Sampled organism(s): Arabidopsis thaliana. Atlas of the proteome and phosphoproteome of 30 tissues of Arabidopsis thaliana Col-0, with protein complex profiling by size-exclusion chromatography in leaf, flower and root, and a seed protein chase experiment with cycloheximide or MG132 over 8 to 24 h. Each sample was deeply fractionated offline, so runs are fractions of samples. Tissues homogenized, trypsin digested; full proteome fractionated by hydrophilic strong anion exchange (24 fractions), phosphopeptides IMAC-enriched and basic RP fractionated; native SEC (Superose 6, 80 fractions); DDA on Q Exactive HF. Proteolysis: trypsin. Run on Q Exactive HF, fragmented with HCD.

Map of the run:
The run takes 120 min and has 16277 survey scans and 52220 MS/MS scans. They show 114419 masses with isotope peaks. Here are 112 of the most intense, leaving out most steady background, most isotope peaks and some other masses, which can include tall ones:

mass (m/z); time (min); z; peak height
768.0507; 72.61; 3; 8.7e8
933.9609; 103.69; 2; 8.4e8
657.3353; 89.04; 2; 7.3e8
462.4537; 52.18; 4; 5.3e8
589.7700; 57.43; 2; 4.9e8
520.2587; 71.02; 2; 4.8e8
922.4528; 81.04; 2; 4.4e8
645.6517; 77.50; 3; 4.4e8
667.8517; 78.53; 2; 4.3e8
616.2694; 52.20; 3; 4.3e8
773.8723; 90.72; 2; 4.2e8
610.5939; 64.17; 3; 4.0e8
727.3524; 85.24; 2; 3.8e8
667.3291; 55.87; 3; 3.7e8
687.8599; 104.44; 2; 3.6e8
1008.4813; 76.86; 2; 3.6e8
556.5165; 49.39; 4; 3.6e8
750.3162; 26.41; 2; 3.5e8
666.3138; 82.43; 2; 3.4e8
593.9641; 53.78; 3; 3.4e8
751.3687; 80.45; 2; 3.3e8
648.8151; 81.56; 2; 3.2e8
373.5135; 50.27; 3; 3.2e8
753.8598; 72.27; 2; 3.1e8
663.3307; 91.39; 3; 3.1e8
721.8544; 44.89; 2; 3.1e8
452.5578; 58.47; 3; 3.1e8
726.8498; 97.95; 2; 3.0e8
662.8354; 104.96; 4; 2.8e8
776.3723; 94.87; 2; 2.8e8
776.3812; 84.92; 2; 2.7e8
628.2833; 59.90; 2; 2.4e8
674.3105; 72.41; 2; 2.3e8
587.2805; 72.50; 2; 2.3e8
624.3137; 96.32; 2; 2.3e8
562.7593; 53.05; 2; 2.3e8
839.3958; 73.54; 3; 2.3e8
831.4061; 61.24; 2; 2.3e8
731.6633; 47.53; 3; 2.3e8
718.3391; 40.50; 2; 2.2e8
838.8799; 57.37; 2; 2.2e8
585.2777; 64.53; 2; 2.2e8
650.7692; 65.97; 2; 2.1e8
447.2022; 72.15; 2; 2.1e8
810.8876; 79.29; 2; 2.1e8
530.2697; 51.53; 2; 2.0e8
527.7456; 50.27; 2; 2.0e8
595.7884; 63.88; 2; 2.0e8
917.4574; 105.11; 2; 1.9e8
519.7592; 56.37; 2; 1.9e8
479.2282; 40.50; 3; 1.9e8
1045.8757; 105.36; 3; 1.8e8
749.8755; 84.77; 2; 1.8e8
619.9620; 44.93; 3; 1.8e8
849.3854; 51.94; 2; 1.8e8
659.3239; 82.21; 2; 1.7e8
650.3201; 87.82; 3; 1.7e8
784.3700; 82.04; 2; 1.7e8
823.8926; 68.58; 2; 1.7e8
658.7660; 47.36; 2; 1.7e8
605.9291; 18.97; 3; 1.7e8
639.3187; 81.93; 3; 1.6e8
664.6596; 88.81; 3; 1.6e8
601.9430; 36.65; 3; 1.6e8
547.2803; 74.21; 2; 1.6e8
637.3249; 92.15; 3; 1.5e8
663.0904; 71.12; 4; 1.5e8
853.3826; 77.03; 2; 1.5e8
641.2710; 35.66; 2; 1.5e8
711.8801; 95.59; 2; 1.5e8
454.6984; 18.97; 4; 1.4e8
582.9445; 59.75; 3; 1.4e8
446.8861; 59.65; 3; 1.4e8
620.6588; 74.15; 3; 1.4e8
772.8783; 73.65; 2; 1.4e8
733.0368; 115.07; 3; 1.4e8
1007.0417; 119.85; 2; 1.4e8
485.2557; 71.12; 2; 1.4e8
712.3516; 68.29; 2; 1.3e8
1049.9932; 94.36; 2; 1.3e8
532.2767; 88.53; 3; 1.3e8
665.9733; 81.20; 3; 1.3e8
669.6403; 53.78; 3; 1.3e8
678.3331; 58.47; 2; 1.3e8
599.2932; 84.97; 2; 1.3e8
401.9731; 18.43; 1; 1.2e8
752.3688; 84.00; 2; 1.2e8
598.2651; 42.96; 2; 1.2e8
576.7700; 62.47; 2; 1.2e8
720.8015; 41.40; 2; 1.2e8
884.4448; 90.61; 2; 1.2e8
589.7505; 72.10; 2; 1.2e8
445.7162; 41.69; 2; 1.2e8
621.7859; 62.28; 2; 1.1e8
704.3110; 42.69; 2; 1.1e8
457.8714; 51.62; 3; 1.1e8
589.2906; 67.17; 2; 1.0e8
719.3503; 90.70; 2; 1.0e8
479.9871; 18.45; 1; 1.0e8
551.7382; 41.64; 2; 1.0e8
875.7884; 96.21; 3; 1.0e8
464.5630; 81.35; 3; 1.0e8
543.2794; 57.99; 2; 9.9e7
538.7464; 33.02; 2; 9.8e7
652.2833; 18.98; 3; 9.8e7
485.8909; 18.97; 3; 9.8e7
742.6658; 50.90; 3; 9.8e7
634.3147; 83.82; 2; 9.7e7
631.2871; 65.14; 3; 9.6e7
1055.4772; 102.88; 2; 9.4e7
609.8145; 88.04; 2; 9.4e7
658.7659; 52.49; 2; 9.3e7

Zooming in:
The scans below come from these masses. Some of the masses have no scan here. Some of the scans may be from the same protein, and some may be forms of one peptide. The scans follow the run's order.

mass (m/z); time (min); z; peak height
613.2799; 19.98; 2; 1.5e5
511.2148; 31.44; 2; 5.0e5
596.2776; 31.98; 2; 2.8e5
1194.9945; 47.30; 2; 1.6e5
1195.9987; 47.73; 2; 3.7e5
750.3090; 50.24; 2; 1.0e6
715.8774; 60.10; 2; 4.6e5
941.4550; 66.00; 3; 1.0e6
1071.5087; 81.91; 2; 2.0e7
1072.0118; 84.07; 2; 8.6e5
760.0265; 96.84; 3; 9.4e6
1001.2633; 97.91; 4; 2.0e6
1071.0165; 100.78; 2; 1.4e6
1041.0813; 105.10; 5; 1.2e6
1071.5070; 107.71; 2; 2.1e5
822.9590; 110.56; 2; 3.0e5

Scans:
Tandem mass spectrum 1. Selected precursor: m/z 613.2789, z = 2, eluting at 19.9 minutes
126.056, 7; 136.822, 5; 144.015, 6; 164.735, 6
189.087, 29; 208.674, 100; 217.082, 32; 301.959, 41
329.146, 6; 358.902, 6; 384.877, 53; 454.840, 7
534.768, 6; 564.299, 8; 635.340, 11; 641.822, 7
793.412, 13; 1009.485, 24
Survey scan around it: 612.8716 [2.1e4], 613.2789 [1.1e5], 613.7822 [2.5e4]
Candidate sequences: {"SESESAASGSVSK": "fairly high, 90%"}
What each peak is:
126.056, 7 ?; 136.822, 5 ?; 144.015, 6 ?; 164.735, 6 ?
189.087, 29 a2; 208.674, 100 ?; 217.082, 32 b2; 301.959, 41 ?
329.146, 6 ?; 358.902, 6 ?; 384.877, 53 ?; 454.840, 7 ?
534.768, 6 ?; 564.299, 8 y6; 635.340, 11 y7; 641.822, 7 ?
793.412, 13 y9; 1009.485, 24 y11

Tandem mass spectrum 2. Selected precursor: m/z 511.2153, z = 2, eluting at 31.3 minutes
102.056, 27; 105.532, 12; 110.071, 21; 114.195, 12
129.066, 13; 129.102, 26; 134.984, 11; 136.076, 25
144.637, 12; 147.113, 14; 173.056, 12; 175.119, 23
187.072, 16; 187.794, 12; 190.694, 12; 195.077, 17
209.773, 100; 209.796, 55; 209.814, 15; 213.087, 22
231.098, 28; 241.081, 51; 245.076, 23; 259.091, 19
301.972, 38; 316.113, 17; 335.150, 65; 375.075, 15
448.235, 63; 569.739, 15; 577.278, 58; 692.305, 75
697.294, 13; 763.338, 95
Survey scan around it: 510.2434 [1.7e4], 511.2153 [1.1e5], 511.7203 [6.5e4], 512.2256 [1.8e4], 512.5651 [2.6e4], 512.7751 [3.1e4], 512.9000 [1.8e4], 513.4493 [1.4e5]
Candidate sequences: {"EEADELC[Carbamidomethyl]R": "high, 99%"}
What each peak is:
102.056, 27 a1; 105.532, 12 ?; 110.071, 21 ?; 114.195, 12 ?
129.066, 13 ?; 129.102, 26 ?; 134.984, 11 ?; 136.076, 25 ?
144.637, 12 ?; 147.113, 14 ?; 173.056, 12 ?; 175.119, 23 y1
187.072, 16 int. AD; 187.794, 12 ?; 190.694, 12 ?; 195.077, 17 ?
209.773, 100 ?; 209.796, 55 ?; 209.814, 15 ?; 213.087, 22 ?
231.098, 28 a2; 241.081, 51 b2-18; 245.076, 23 int. DE; 259.091, 19 b2
301.972, 38 ?; 316.113, 17 int. EAD; 335.150, 65 y2; 375.075, 15 ?
448.235, 63 y3; 569.739, 15 ?; 577.278, 58 y4; 692.305, 75 y5
697.294, 13 ?; 763.338, 95 y6

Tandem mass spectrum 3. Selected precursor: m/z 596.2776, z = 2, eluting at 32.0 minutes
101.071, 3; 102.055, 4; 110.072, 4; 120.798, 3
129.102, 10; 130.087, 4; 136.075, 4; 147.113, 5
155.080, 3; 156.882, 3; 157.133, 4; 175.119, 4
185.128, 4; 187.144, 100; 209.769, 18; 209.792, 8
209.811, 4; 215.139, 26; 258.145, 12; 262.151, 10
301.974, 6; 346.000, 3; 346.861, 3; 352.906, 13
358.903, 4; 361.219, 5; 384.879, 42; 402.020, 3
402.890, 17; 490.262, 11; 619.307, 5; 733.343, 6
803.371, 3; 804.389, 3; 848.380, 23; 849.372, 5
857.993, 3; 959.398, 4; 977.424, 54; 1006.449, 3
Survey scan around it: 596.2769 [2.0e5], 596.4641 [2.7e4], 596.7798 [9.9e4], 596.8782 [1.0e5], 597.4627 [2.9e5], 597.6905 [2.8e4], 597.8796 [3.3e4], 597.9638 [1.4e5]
Candidate sequences: {"TLEDNEEVSR": "high, 99%"}
What each peak is:
101.071, 3 ?; 102.055, 4 E immonium; 110.072, 4 ?; 120.798, 3 ?
129.102, 10 ?; 130.087, 4 ?; 136.075, 4 ?; 147.113, 5 ?
155.080, 3 ?; 156.882, 3 ?; 157.133, 4 ?; 175.119, 4 y1
185.128, 4 ?; 187.144, 100 a2; 209.769, 18 ?; 209.792, 8 ?
209.811, 4 ?; 215.139, 26 b2; 258.145, 12 ?; 262.151, 10 y2
301.974, 6 ?; 346.000, 3 ?; 346.861, 3 ?; 352.906, 13 ?
358.903, 4 ?; 361.219, 5 y3; 384.879, 42 ?; 402.020, 3 ?
402.890, 17 ?; 490.262, 11 y4; 619.307, 5 y5; 733.343, 6 y6
803.371, 3 ?; 804.389, 3 ?; 848.380, 23 y7; 849.372, 5 ?
857.993, 3 ?; 959.398, 4 y8-18; 977.424, 54 y8; 1006.449, 3 ?

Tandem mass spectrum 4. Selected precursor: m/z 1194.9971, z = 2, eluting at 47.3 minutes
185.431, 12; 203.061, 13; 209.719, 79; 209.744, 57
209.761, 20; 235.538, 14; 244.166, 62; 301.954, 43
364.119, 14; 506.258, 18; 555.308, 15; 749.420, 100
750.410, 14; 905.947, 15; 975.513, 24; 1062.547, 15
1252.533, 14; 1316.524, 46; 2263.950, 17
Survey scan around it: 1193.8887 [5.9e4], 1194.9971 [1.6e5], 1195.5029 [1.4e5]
Candidate sequences: {"TC[Carbamidomethyl]DSDEETTC[Carbamidomethyl]QSPEPPPDVPK": "fairly high, 90%"}
What each peak is:
185.431, 12 ?; 203.061, 13 ?; 209.719, 79 ?; 209.744, 57 ?
209.761, 20 ?; 235.538, 14 ?; 244.166, 62 y2; 301.954, 43 ?
364.119, 14 ?; 506.258, 18 int. PPPDV; 555.308, 15 y5; 749.420, 100 y7
750.410, 14 ?; 905.947, 15 ?; 975.513, 24 y9; 1062.547, 15 y10
1252.533, 14 ?; 1316.524, 46 ?; 2263.950, 17 ?

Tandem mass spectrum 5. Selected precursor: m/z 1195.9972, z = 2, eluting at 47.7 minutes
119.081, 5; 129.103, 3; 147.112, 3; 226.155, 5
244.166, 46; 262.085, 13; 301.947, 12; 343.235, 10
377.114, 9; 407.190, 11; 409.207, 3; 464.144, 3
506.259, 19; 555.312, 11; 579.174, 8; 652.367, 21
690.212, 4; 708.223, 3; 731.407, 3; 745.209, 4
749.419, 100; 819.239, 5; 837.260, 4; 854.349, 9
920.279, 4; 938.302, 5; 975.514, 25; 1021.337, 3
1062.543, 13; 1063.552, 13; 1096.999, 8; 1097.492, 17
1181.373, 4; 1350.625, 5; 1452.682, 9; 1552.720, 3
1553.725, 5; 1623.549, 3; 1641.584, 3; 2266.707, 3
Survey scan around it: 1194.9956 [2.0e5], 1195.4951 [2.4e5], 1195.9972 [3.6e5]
Candidate sequences: {"TC[Carbamidomethyl]DSDEETTC[Carbamidomethyl]QSPEPPPDVPK at M+2": "fairly high, 95%"}
What each peak is:
119.081, 5 ?; 129.103, 3 y1-18; 147.112, 3 y1; 226.155, 5 y2-18
244.166, 46 y2; 262.085, 13 b2; 301.947, 12 ?; 343.235, 10 y3
377.114, 9 b3; 407.190, 11 int. PPPD; 409.207, 3 int. PPDV; 464.144, 3 b4
506.259, 19 int. PPPDV; 555.312, 11 y5; 579.174, 8 b5; 652.367, 21 y6
690.212, 4 b6-18; 708.223, 3 b6; 731.407, 3 y7-18; 745.209, 4 ?
749.419, 100 y7; 819.239, 5 b7-18; 837.260, 4 b7; 854.349, 9 ?
920.279, 4 b8-18; 938.302, 5 b8; 975.514, 25 y9; 1021.337, 3 b9-18
1062.543, 13 y10; 1063.552, 13 y10 isotope; 1096.999, 8 ?; 1097.492, 17 ?
1181.373, 4 b10-18; 1350.625, 5 y12; 1452.682, 9 ?; 1552.720, 3 y14
1553.725, 5 y14 isotope; 1623.549, 3 b14-17; 1641.584, 3 ?; 2266.707, 3 ?

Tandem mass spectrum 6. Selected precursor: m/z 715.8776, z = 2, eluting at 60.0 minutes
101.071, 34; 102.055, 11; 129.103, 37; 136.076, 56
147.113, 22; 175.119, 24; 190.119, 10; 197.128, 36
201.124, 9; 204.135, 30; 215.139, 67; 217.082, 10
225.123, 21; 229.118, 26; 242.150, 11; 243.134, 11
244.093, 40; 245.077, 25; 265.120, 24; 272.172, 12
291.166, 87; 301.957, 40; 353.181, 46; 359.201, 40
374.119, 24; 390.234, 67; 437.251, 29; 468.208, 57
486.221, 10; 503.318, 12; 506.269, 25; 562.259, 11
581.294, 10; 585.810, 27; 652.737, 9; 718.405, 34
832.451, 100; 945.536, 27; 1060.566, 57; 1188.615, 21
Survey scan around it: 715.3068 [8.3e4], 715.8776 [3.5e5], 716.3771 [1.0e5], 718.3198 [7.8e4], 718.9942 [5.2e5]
Candidate sequences: {"ELQDINSQIVSGK": "high, 99%"}
What each peak is:
101.071, 34 Q immonium; 102.055, 11 a1; 129.103, 37 y1-18; 136.076, 56 ?
147.113, 22 y1; 175.119, 24 ?; 190.119, 10 ?; 197.128, 36 ?
201.124, 9 int. DI-28; 204.135, 30 y2; 215.139, 67 a2; 217.082, 10 ?
225.123, 21 b2-18; 229.118, 26 int. DI; 242.150, 11 int. LQ; 243.134, 11 b2
244.093, 40 int. QD; 245.077, 25 ?; 265.120, 24 ?; 272.172, 12 ?
291.166, 87 y3; 301.957, 40 ?; 353.181, 46 b3-18; 359.201, 40 ?
374.119, 24 ?; 390.234, 67 y4; 437.251, 29 ?; 468.208, 57 b4-18
486.221, 10 b4; 503.318, 12 y5; 506.269, 25 ?; 562.259, 11 ?
581.294, 10 b5-18; 585.810, 27 y11-18^2+; 652.737, 9 ?; 718.405, 34 y7
832.451, 100 y8; 945.536, 27 y9; 1060.566, 57 y10; 1188.615, 21 y11

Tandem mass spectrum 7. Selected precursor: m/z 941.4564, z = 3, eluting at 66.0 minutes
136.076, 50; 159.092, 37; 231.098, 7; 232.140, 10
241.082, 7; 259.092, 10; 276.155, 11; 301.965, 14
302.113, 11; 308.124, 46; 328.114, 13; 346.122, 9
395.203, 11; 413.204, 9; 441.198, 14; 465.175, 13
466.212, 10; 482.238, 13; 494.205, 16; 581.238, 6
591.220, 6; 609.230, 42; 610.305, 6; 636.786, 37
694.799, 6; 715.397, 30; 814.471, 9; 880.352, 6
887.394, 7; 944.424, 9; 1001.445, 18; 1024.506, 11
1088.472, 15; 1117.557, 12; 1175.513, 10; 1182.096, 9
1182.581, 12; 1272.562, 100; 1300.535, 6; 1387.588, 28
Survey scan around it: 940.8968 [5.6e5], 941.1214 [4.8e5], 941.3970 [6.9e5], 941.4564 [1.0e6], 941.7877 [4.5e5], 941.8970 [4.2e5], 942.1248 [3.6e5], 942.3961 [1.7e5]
Candidate sequences: {"EESIESVTNSTSKEEDEIVPVKDEK at M+1": "fairly high, 90%"}
What each peak is:
136.076, 50 ?; 159.092, 37 ?; 231.098, 7 a2; 232.140, 10 ?
241.082, 7 b2-18; 259.092, 10 b2; 276.155, 11 y2; 301.965, 14 ?
302.113, 11 ?; 308.124, 46 ?; 328.114, 13 b3-18; 346.122, 9 b3
395.203, 11 ?; 413.204, 9 ?; 441.198, 14 b4-18; 465.175, 13 ?
466.212, 10 ?; 482.238, 13 ?; 494.205, 16 ?; 581.238, 6 ?
591.220, 6 ?; 609.230, 42 ?; 610.305, 6 ?; 636.786, 37 ?
694.799, 6 ?; 715.397, 30 y6; 814.471, 9 y7; 880.352, 6 ?
887.394, 7 ?; 944.424, 9 ?; 1001.445, 18 ?; 1024.506, 11 y18^2+
1088.472, 15 ?; 1117.557, 12 y20^2+; 1175.513, 10 ?; 1182.096, 9 ?
1182.581, 12 ?; 1272.562, 100 ?; 1300.535, 6 ?; 1387.588, 28 ?

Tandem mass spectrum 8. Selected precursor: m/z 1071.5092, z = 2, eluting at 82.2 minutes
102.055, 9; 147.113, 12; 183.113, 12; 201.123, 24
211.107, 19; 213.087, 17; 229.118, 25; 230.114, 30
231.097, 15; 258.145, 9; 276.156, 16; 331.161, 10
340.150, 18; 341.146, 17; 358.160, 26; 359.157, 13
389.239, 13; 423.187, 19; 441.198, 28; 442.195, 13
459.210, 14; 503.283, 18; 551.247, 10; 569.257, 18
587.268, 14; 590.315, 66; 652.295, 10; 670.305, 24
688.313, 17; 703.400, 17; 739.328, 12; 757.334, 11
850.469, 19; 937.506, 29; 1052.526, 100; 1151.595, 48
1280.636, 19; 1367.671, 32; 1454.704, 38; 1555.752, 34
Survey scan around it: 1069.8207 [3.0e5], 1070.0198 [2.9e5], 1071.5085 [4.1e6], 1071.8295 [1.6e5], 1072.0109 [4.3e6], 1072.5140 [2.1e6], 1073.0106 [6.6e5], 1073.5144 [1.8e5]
Candidate sequences: {"EVETQTSSEVN[Deamidated]SFISNLEK": "high, 99%"}
What each peak is:
102.055, 9 a1; 147.113, 12 y1; 183.113, 12 ?; 201.123, 24 a2
211.107, 19 b2-18; 213.087, 17 int. ET-18; 229.118, 25 b2; 230.114, 30 int. TQ
231.097, 15 int. ET; 258.145, 9 y2-18; 276.156, 16 y2; 331.161, 10 int. TQT
340.150, 18 b3-18; 341.146, 17 int. ETQ-18; 358.160, 26 b3; 359.157, 13 int. ETQ
389.239, 13 y3; 423.187, 19 ?; 441.198, 28 b4-18; 442.195, 13 ?
459.210, 14 b4; 503.283, 18 y4; 551.247, 10 ?; 569.257, 18 b5-18
587.268, 14 b5; 590.315, 66 y5; 652.295, 10 ?; 670.305, 24 b6-18
688.313, 17 b6; 703.400, 17 y6; 739.328, 12 ?; 757.334, 11 b7-18
850.469, 19 y7; 937.506, 29 y8; 1052.526, 100 y9; 1151.595, 48 y10
1280.636, 19 y11; 1367.671, 32 y12; 1454.704, 38 y13; 1555.752, 34 y14

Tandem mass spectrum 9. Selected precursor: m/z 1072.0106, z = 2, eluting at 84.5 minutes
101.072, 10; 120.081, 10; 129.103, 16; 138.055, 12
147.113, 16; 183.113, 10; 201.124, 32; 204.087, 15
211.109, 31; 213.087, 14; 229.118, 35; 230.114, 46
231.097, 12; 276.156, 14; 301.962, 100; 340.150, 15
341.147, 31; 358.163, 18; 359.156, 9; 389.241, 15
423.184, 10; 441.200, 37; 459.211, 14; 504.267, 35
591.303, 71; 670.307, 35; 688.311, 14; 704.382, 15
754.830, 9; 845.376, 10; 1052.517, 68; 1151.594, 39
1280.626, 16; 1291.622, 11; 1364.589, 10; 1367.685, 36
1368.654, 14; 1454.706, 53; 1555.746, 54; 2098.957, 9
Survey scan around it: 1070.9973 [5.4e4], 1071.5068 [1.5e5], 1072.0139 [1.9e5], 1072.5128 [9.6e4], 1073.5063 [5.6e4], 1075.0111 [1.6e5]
Candidate sequences: {"EVETQTSSEVNSFISN[Deamidated]LEK at M+1": "fairly high, 90%"}
What each peak is:
101.072, 10 Q immonium; 120.081, 10 F immonium; 129.103, 16 y1-18; 138.055, 12 ?
147.113, 16 y1; 183.113, 10 ?; 201.124, 32 a2; 204.087, 15 ?
211.109, 31 b2-18; 213.087, 14 int. ET-18; 229.118, 35 b2; 230.114, 46 int. TQ
231.097, 12 int. ET; 276.156, 14 y2; 301.962, 100 ?; 340.150, 15 b3-18
341.147, 31 int. ETQ-18; 358.163, 18 b3; 359.156, 9 int. ETQ; 389.241, 15 y3
423.184, 10 ?; 441.200, 37 b4-18; 459.211, 14 b4; 504.267, 35 y4
591.303, 71 y5; 670.307, 35 b6-18; 688.311, 14 b6; 704.382, 15 y6
754.830, 9 ?; 845.376, 10 ?; 1052.517, 68 y9; 1151.594, 39 y10
1280.626, 16 y11; 1291.622, 11 ?; 1364.589, 10 ?; 1367.685, 36 y12
1368.654, 14 ?; 1454.706, 53 y13; 1555.746, 54 y14; 2098.957, 9 ?

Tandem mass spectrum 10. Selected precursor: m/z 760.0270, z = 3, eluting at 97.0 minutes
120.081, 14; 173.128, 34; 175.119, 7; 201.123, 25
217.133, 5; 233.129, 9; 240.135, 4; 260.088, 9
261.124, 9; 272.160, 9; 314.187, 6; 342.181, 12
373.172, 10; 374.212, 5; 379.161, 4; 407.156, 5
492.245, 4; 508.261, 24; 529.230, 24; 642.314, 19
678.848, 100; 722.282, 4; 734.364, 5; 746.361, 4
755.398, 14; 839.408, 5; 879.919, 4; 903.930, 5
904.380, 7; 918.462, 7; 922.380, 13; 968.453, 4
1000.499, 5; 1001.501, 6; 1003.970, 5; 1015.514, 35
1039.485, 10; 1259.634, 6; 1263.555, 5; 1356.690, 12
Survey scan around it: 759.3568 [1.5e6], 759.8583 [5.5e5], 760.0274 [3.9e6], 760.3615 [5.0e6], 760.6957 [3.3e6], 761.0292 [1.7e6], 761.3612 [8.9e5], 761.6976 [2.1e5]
Candidate sequences: {"LSGDFSDAEPPFPYLIGC[Carbamidomethyl]HR": "high, 99%"}
What each peak is:
120.081, 14 F immonium; 173.128, 34 a2; 175.119, 7 y1; 201.123, 25 b2
217.133, 5 ?; 233.129, 9 int. PY-28; 240.135, 4 b3-18; 260.088, 9 int. SGD
261.124, 9 int. PY; 272.160, 9 ?; 314.187, 6 ?; 342.181, 12 int. PPF
373.172, 10 b4; 374.212, 5 ?; 379.161, 4 ?; 407.156, 5 int. SGDF
492.245, 4 ?; 508.261, 24 y8^2+; 529.230, 24 y4; 642.314, 19 y5
678.848, 100 y11^2+; 722.282, 4 ?; 734.364, 5 y12-18^2+; 746.361, 4 ?
755.398, 14 y6; 839.408, 5 ?; 879.919, 4 y15^2+; 903.930, 5 ?
904.380, 7 ?; 918.462, 7 y7; 922.380, 13 b9; 968.453, 4 ?
1000.499, 5 ?; 1001.501, 6 ?; 1003.970, 5 ?; 1015.514, 35 y8
1039.485, 10 y18^2+; 1259.634, 6 y10; 1263.555, 5 b12; 1356.690, 12 y11

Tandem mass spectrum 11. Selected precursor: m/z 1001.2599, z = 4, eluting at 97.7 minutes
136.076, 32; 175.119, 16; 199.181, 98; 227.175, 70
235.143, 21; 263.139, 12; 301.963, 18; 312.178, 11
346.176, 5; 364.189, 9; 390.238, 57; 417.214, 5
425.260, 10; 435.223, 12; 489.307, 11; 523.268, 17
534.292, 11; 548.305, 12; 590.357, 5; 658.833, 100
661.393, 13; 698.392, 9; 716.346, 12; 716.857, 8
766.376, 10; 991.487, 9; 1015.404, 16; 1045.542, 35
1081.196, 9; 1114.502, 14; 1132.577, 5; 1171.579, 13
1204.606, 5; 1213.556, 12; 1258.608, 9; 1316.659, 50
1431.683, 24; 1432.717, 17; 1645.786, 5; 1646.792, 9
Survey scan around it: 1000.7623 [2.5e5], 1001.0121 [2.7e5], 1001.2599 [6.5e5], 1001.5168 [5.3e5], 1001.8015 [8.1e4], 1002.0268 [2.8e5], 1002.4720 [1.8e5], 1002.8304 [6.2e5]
Candidate sequences: {"LIYVTAVYTGTGIDKPDYLATVDVDPSSPSYSSVIHR at M+2": "fairly high, 90%"}
What each peak is:
136.076, 32 Y immonium; 175.119, 16 y1; 199.181, 98 a2; 227.175, 70 b2
235.143, 21 int. YV-28; 263.139, 12 int. YV; 301.963, 18 ?; 312.178, 11 y2
346.176, 5 int. YVT-18; 364.189, 9 int. YVT; 390.238, 57 b3; 417.214, 5 ?
425.260, 10 y3; 435.223, 12 int. YVTA; 489.307, 11 b4; 523.268, 17 ?
534.292, 11 ?; 548.305, 12 ?; 590.357, 5 b5; 658.833, 100 y12^2+
661.393, 13 b6; 698.392, 9 y6; 716.346, 12 y13^2+; 716.857, 8 ?
766.376, 10 ?; 991.487, 9 ?; 1015.404, 16 ?; 1045.542, 35 y9
1081.196, 9 ?; 1114.502, 14 ?; 1132.577, 5 y10; 1171.579, 13 ?
1204.606, 5 ?; 1213.556, 12 ?; 1258.608, 9 ?; 1316.659, 50 y12
1431.683, 24 y13; 1432.717, 17 ?; 1645.786, 5 y15; 1646.792, 9 y15 isotope

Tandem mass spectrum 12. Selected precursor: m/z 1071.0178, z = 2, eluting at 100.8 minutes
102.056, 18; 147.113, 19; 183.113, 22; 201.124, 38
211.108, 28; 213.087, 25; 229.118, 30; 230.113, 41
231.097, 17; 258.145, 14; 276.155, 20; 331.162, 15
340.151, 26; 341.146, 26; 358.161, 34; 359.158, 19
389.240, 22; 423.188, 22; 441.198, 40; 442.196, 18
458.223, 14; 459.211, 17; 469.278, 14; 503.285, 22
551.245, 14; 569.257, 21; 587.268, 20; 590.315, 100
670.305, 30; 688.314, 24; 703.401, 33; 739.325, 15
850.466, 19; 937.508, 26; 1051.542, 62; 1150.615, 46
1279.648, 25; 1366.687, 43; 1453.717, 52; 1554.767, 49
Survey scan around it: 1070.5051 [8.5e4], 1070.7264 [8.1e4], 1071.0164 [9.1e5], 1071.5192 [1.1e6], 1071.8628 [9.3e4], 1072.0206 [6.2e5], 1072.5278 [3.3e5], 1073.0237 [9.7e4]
Against scan 8, the neutral mass is about 0.98 Da lighter. Shared peaks include scan 8's y1, y2, y3, y4, y5, y6, y7 and y8. Moved by the same mass: that scan's y9 to 1051.542, y10 to 1150.615, y11 to 1279.648, y12 to 1366.687, y13 to 1453.717.
Candidate sequences: {"EVETQTSSEVNSFISNLEK": "high, 99%"}
What each peak is:
102.056, 18 a1; 147.113, 19 y1; 183.113, 22 ?; 201.124, 38 a2
211.108, 28 b2-18; 213.087, 25 int. ET-18; 229.118, 30 b2; 230.113, 41 int. TQ
231.097, 17 int. ET; 258.145, 14 y2-18; 276.155, 20 y2; 331.162, 15 int. TQT
340.151, 26 b3-18; 341.146, 26 int. ETQ-18; 358.161, 34 b3; 359.158, 19 int. ETQ
389.240, 22 y3; 423.188, 22 ?; 441.198, 40 b4-18; 442.196, 18 ?
458.223, 14 int. VETQ; 459.211, 17 b4; 469.278, 14 ?; 503.285, 22 y4
551.245, 14 ?; 569.257, 21 b5-18; 587.268, 20 b5; 590.315, 100 y5
670.305, 30 b6-18; 688.314, 24 b6; 703.401, 33 y6; 739.325, 15 ?
850.466, 19 y7; 937.508, 26 y8; 1051.542, 62 y9; 1150.615, 46 y10
1279.648, 25 y11; 1366.687, 43 y12; 1453.717, 52 y13; 1554.767, 49 y14

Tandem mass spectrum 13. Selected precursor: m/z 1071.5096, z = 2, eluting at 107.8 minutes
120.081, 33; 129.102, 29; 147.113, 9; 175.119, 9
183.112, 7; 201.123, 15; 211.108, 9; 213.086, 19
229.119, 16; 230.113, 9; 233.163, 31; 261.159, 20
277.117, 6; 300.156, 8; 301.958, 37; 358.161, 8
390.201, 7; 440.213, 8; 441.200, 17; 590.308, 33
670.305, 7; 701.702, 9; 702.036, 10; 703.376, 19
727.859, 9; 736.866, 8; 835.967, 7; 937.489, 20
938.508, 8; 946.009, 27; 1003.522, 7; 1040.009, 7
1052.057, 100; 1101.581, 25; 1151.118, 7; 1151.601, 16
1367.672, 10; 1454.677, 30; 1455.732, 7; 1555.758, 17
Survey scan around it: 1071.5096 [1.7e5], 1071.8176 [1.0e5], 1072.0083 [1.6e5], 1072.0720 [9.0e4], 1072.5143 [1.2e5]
The same precursor as scan 8, but 26 min later. The peaks in common include that scan's b3, y1, y5, y8, y10, y12, y13 and y14.
Candidate sequences: {"EVETQTSSEVN[Deamidated]SFISNLEK": "fairly high, 95%"}
What each peak is:
120.081, 33 F immonium; 129.102, 29 y1-18; 147.113, 9 y1; 175.119, 9 ?
183.112, 7 ?; 201.123, 15 a2; 211.108, 9 b2-18; 213.086, 19 ?
229.119, 16 b2; 230.113, 9 ?; 233.163, 31 ?; 261.159, 20 ?
277.117, 6 ?; 300.156, 8 ?; 301.958, 37 ?; 358.161, 8 b3
390.201, 7 ?; 440.213, 8 ?; 441.200, 17 b4-18; 590.308, 33 y5
670.305, 7 b6-18; 701.702, 9 ?; 702.036, 10 ?; 703.376, 19 ?
727.859, 9 y13^2+; 736.866, 8 ?; 835.967, 7 ?; 937.489, 20 y8
938.508, 8 ?; 946.009, 27 ?; 1003.522, 7 ?; 1040.009, 7 ?
1052.057, 100 ?; 1101.581, 25 ?; 1151.118, 7 ?; 1151.601, 16 y10
1367.672, 10 y12; 1454.677, 30 y13; 1455.732, 7 ?; 1555.758, 17 y14

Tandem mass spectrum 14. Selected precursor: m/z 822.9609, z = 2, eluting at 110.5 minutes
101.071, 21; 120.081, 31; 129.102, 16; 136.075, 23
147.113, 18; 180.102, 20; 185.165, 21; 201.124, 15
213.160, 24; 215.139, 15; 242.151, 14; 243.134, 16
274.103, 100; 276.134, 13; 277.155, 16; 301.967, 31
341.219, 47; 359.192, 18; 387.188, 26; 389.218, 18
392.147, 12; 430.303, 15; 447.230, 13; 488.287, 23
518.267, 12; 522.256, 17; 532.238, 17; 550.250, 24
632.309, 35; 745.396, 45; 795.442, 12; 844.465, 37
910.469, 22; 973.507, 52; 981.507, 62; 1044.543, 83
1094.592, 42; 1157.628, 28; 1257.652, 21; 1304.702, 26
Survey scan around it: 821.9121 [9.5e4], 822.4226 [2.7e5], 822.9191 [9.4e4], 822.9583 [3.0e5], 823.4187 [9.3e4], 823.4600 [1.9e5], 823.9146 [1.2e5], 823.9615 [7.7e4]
Candidate sequences: {"VLQFLAEVINANASR": "high, 99%"}
What each peak is:
101.071, 21 Q immonium; 120.081, 31 F immonium; 129.102, 16 ?; 136.075, 23 ?
147.113, 18 ?; 180.102, 20 ?; 185.165, 21 a2; 201.124, 15 ?
213.160, 24 b2; 215.139, 15 ?; 242.151, 14 int. LQ; 243.134, 16 ?
274.103, 100 ?; 276.134, 13 int. QF; 277.155, 16 ?; 301.967, 31 ?
341.219, 47 b3; 359.192, 18 ?; 387.188, 26 ?; 389.218, 18 int. LQF
392.147, 12 ?; 430.303, 15 ?; 447.230, 13 y4; 488.287, 23 b4
518.267, 12 y5; 522.256, 17 ?; 532.238, 17 ?; 550.250, 24 ?
632.309, 35 y6; 745.396, 45 y7; 795.442, 12 ?; 844.465, 37 y8
910.469, 22 ?; 973.507, 52 y9; 981.507, 62 ?; 1044.543, 83 y10
1094.592, 42 ?; 1157.628, 28 y11; 1257.652, 21 ?; 1304.702, 26 y12

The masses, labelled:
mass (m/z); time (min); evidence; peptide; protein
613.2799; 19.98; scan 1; SESESAASGSVSK; DUF1216 domain-containing protein (A0A654FGT3)
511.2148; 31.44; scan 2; EEADELC[Carbamidomethyl]R; HISN2
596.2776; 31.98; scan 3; TLEDNEEVSR; HISN2
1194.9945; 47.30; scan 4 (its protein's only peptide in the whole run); TC[Carbamidomethyl]DSDEETTC[Carbamidomethyl]QSPEPPPDVPK; SAUR-like auxin-responsive protein family (A0MF00) (rests on one peptide)
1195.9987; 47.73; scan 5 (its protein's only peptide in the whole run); TC[Carbamidomethyl]DSDEETTC[Carbamidomethyl]QSPEPPPDVPK at M+2; SAUR-like auxin-responsive protein family (A0MF00) (rests on one peptide)
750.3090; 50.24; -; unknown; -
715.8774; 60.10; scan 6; ELQDINSQIVSGK; DUF1216 domain-containing protein (A0A654FGT3)
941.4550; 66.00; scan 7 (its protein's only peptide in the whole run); EESIESVTNSTSKEEDEIVPVKDEK at M+1; At1g79630 (rests on one peptide)
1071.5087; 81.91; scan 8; EVETQTSSEVN[Deamidated]SFISNLEK; DUF1216 domain-containing protein (A0A654FGT3)
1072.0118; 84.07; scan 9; EVETQTSSEVNSFISN[Deamidated]LEK at M+1; DUF1216 domain-containing protein (A0A654FGT3)
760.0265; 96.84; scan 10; LSGDFSDAEPPFPYLIGC[Carbamidomethyl]HR; PUB1
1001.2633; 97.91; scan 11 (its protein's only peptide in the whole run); LIYVTAVYTGTGIDKPDYLATVDVDPSSPSYSSVIHR at M+2; SBP1 (rests on one peptide)
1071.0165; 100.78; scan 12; EVETQTSSEVNSFISNLEK; DUF1216 domain-containing protein (A0A654FGT3)
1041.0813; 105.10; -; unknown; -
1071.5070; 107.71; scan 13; EVETQTSSEVN[Deamidated]SFISNLEK; DUF1216 domain-containing protein (A0A654FGT3)
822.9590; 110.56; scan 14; VLQFLAEVINANASR; PUB1

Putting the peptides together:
- Scans 1, 6, 8, 9, 12 and 13: 3 peptides of DUF1216 domain-containing protein (At3g28790, A0A654FGT3). These scans cover residues 339-351, 444-462 and 540-552 of its 608 residues.
- Scans 2 and 3: 2 peptides of Histidine biosynthesis bifunctional protein hisIE, chloroplastic (HISN2, O82768). These scans cover residues 217-234 of its 281 residues.
- Scans 10 and 14: 2 peptides of Probable ubiquitin conjugation factor E4 (PUB1, Q9LF41). These scans cover residues 68-87 and 337-351 of its 1038 residues.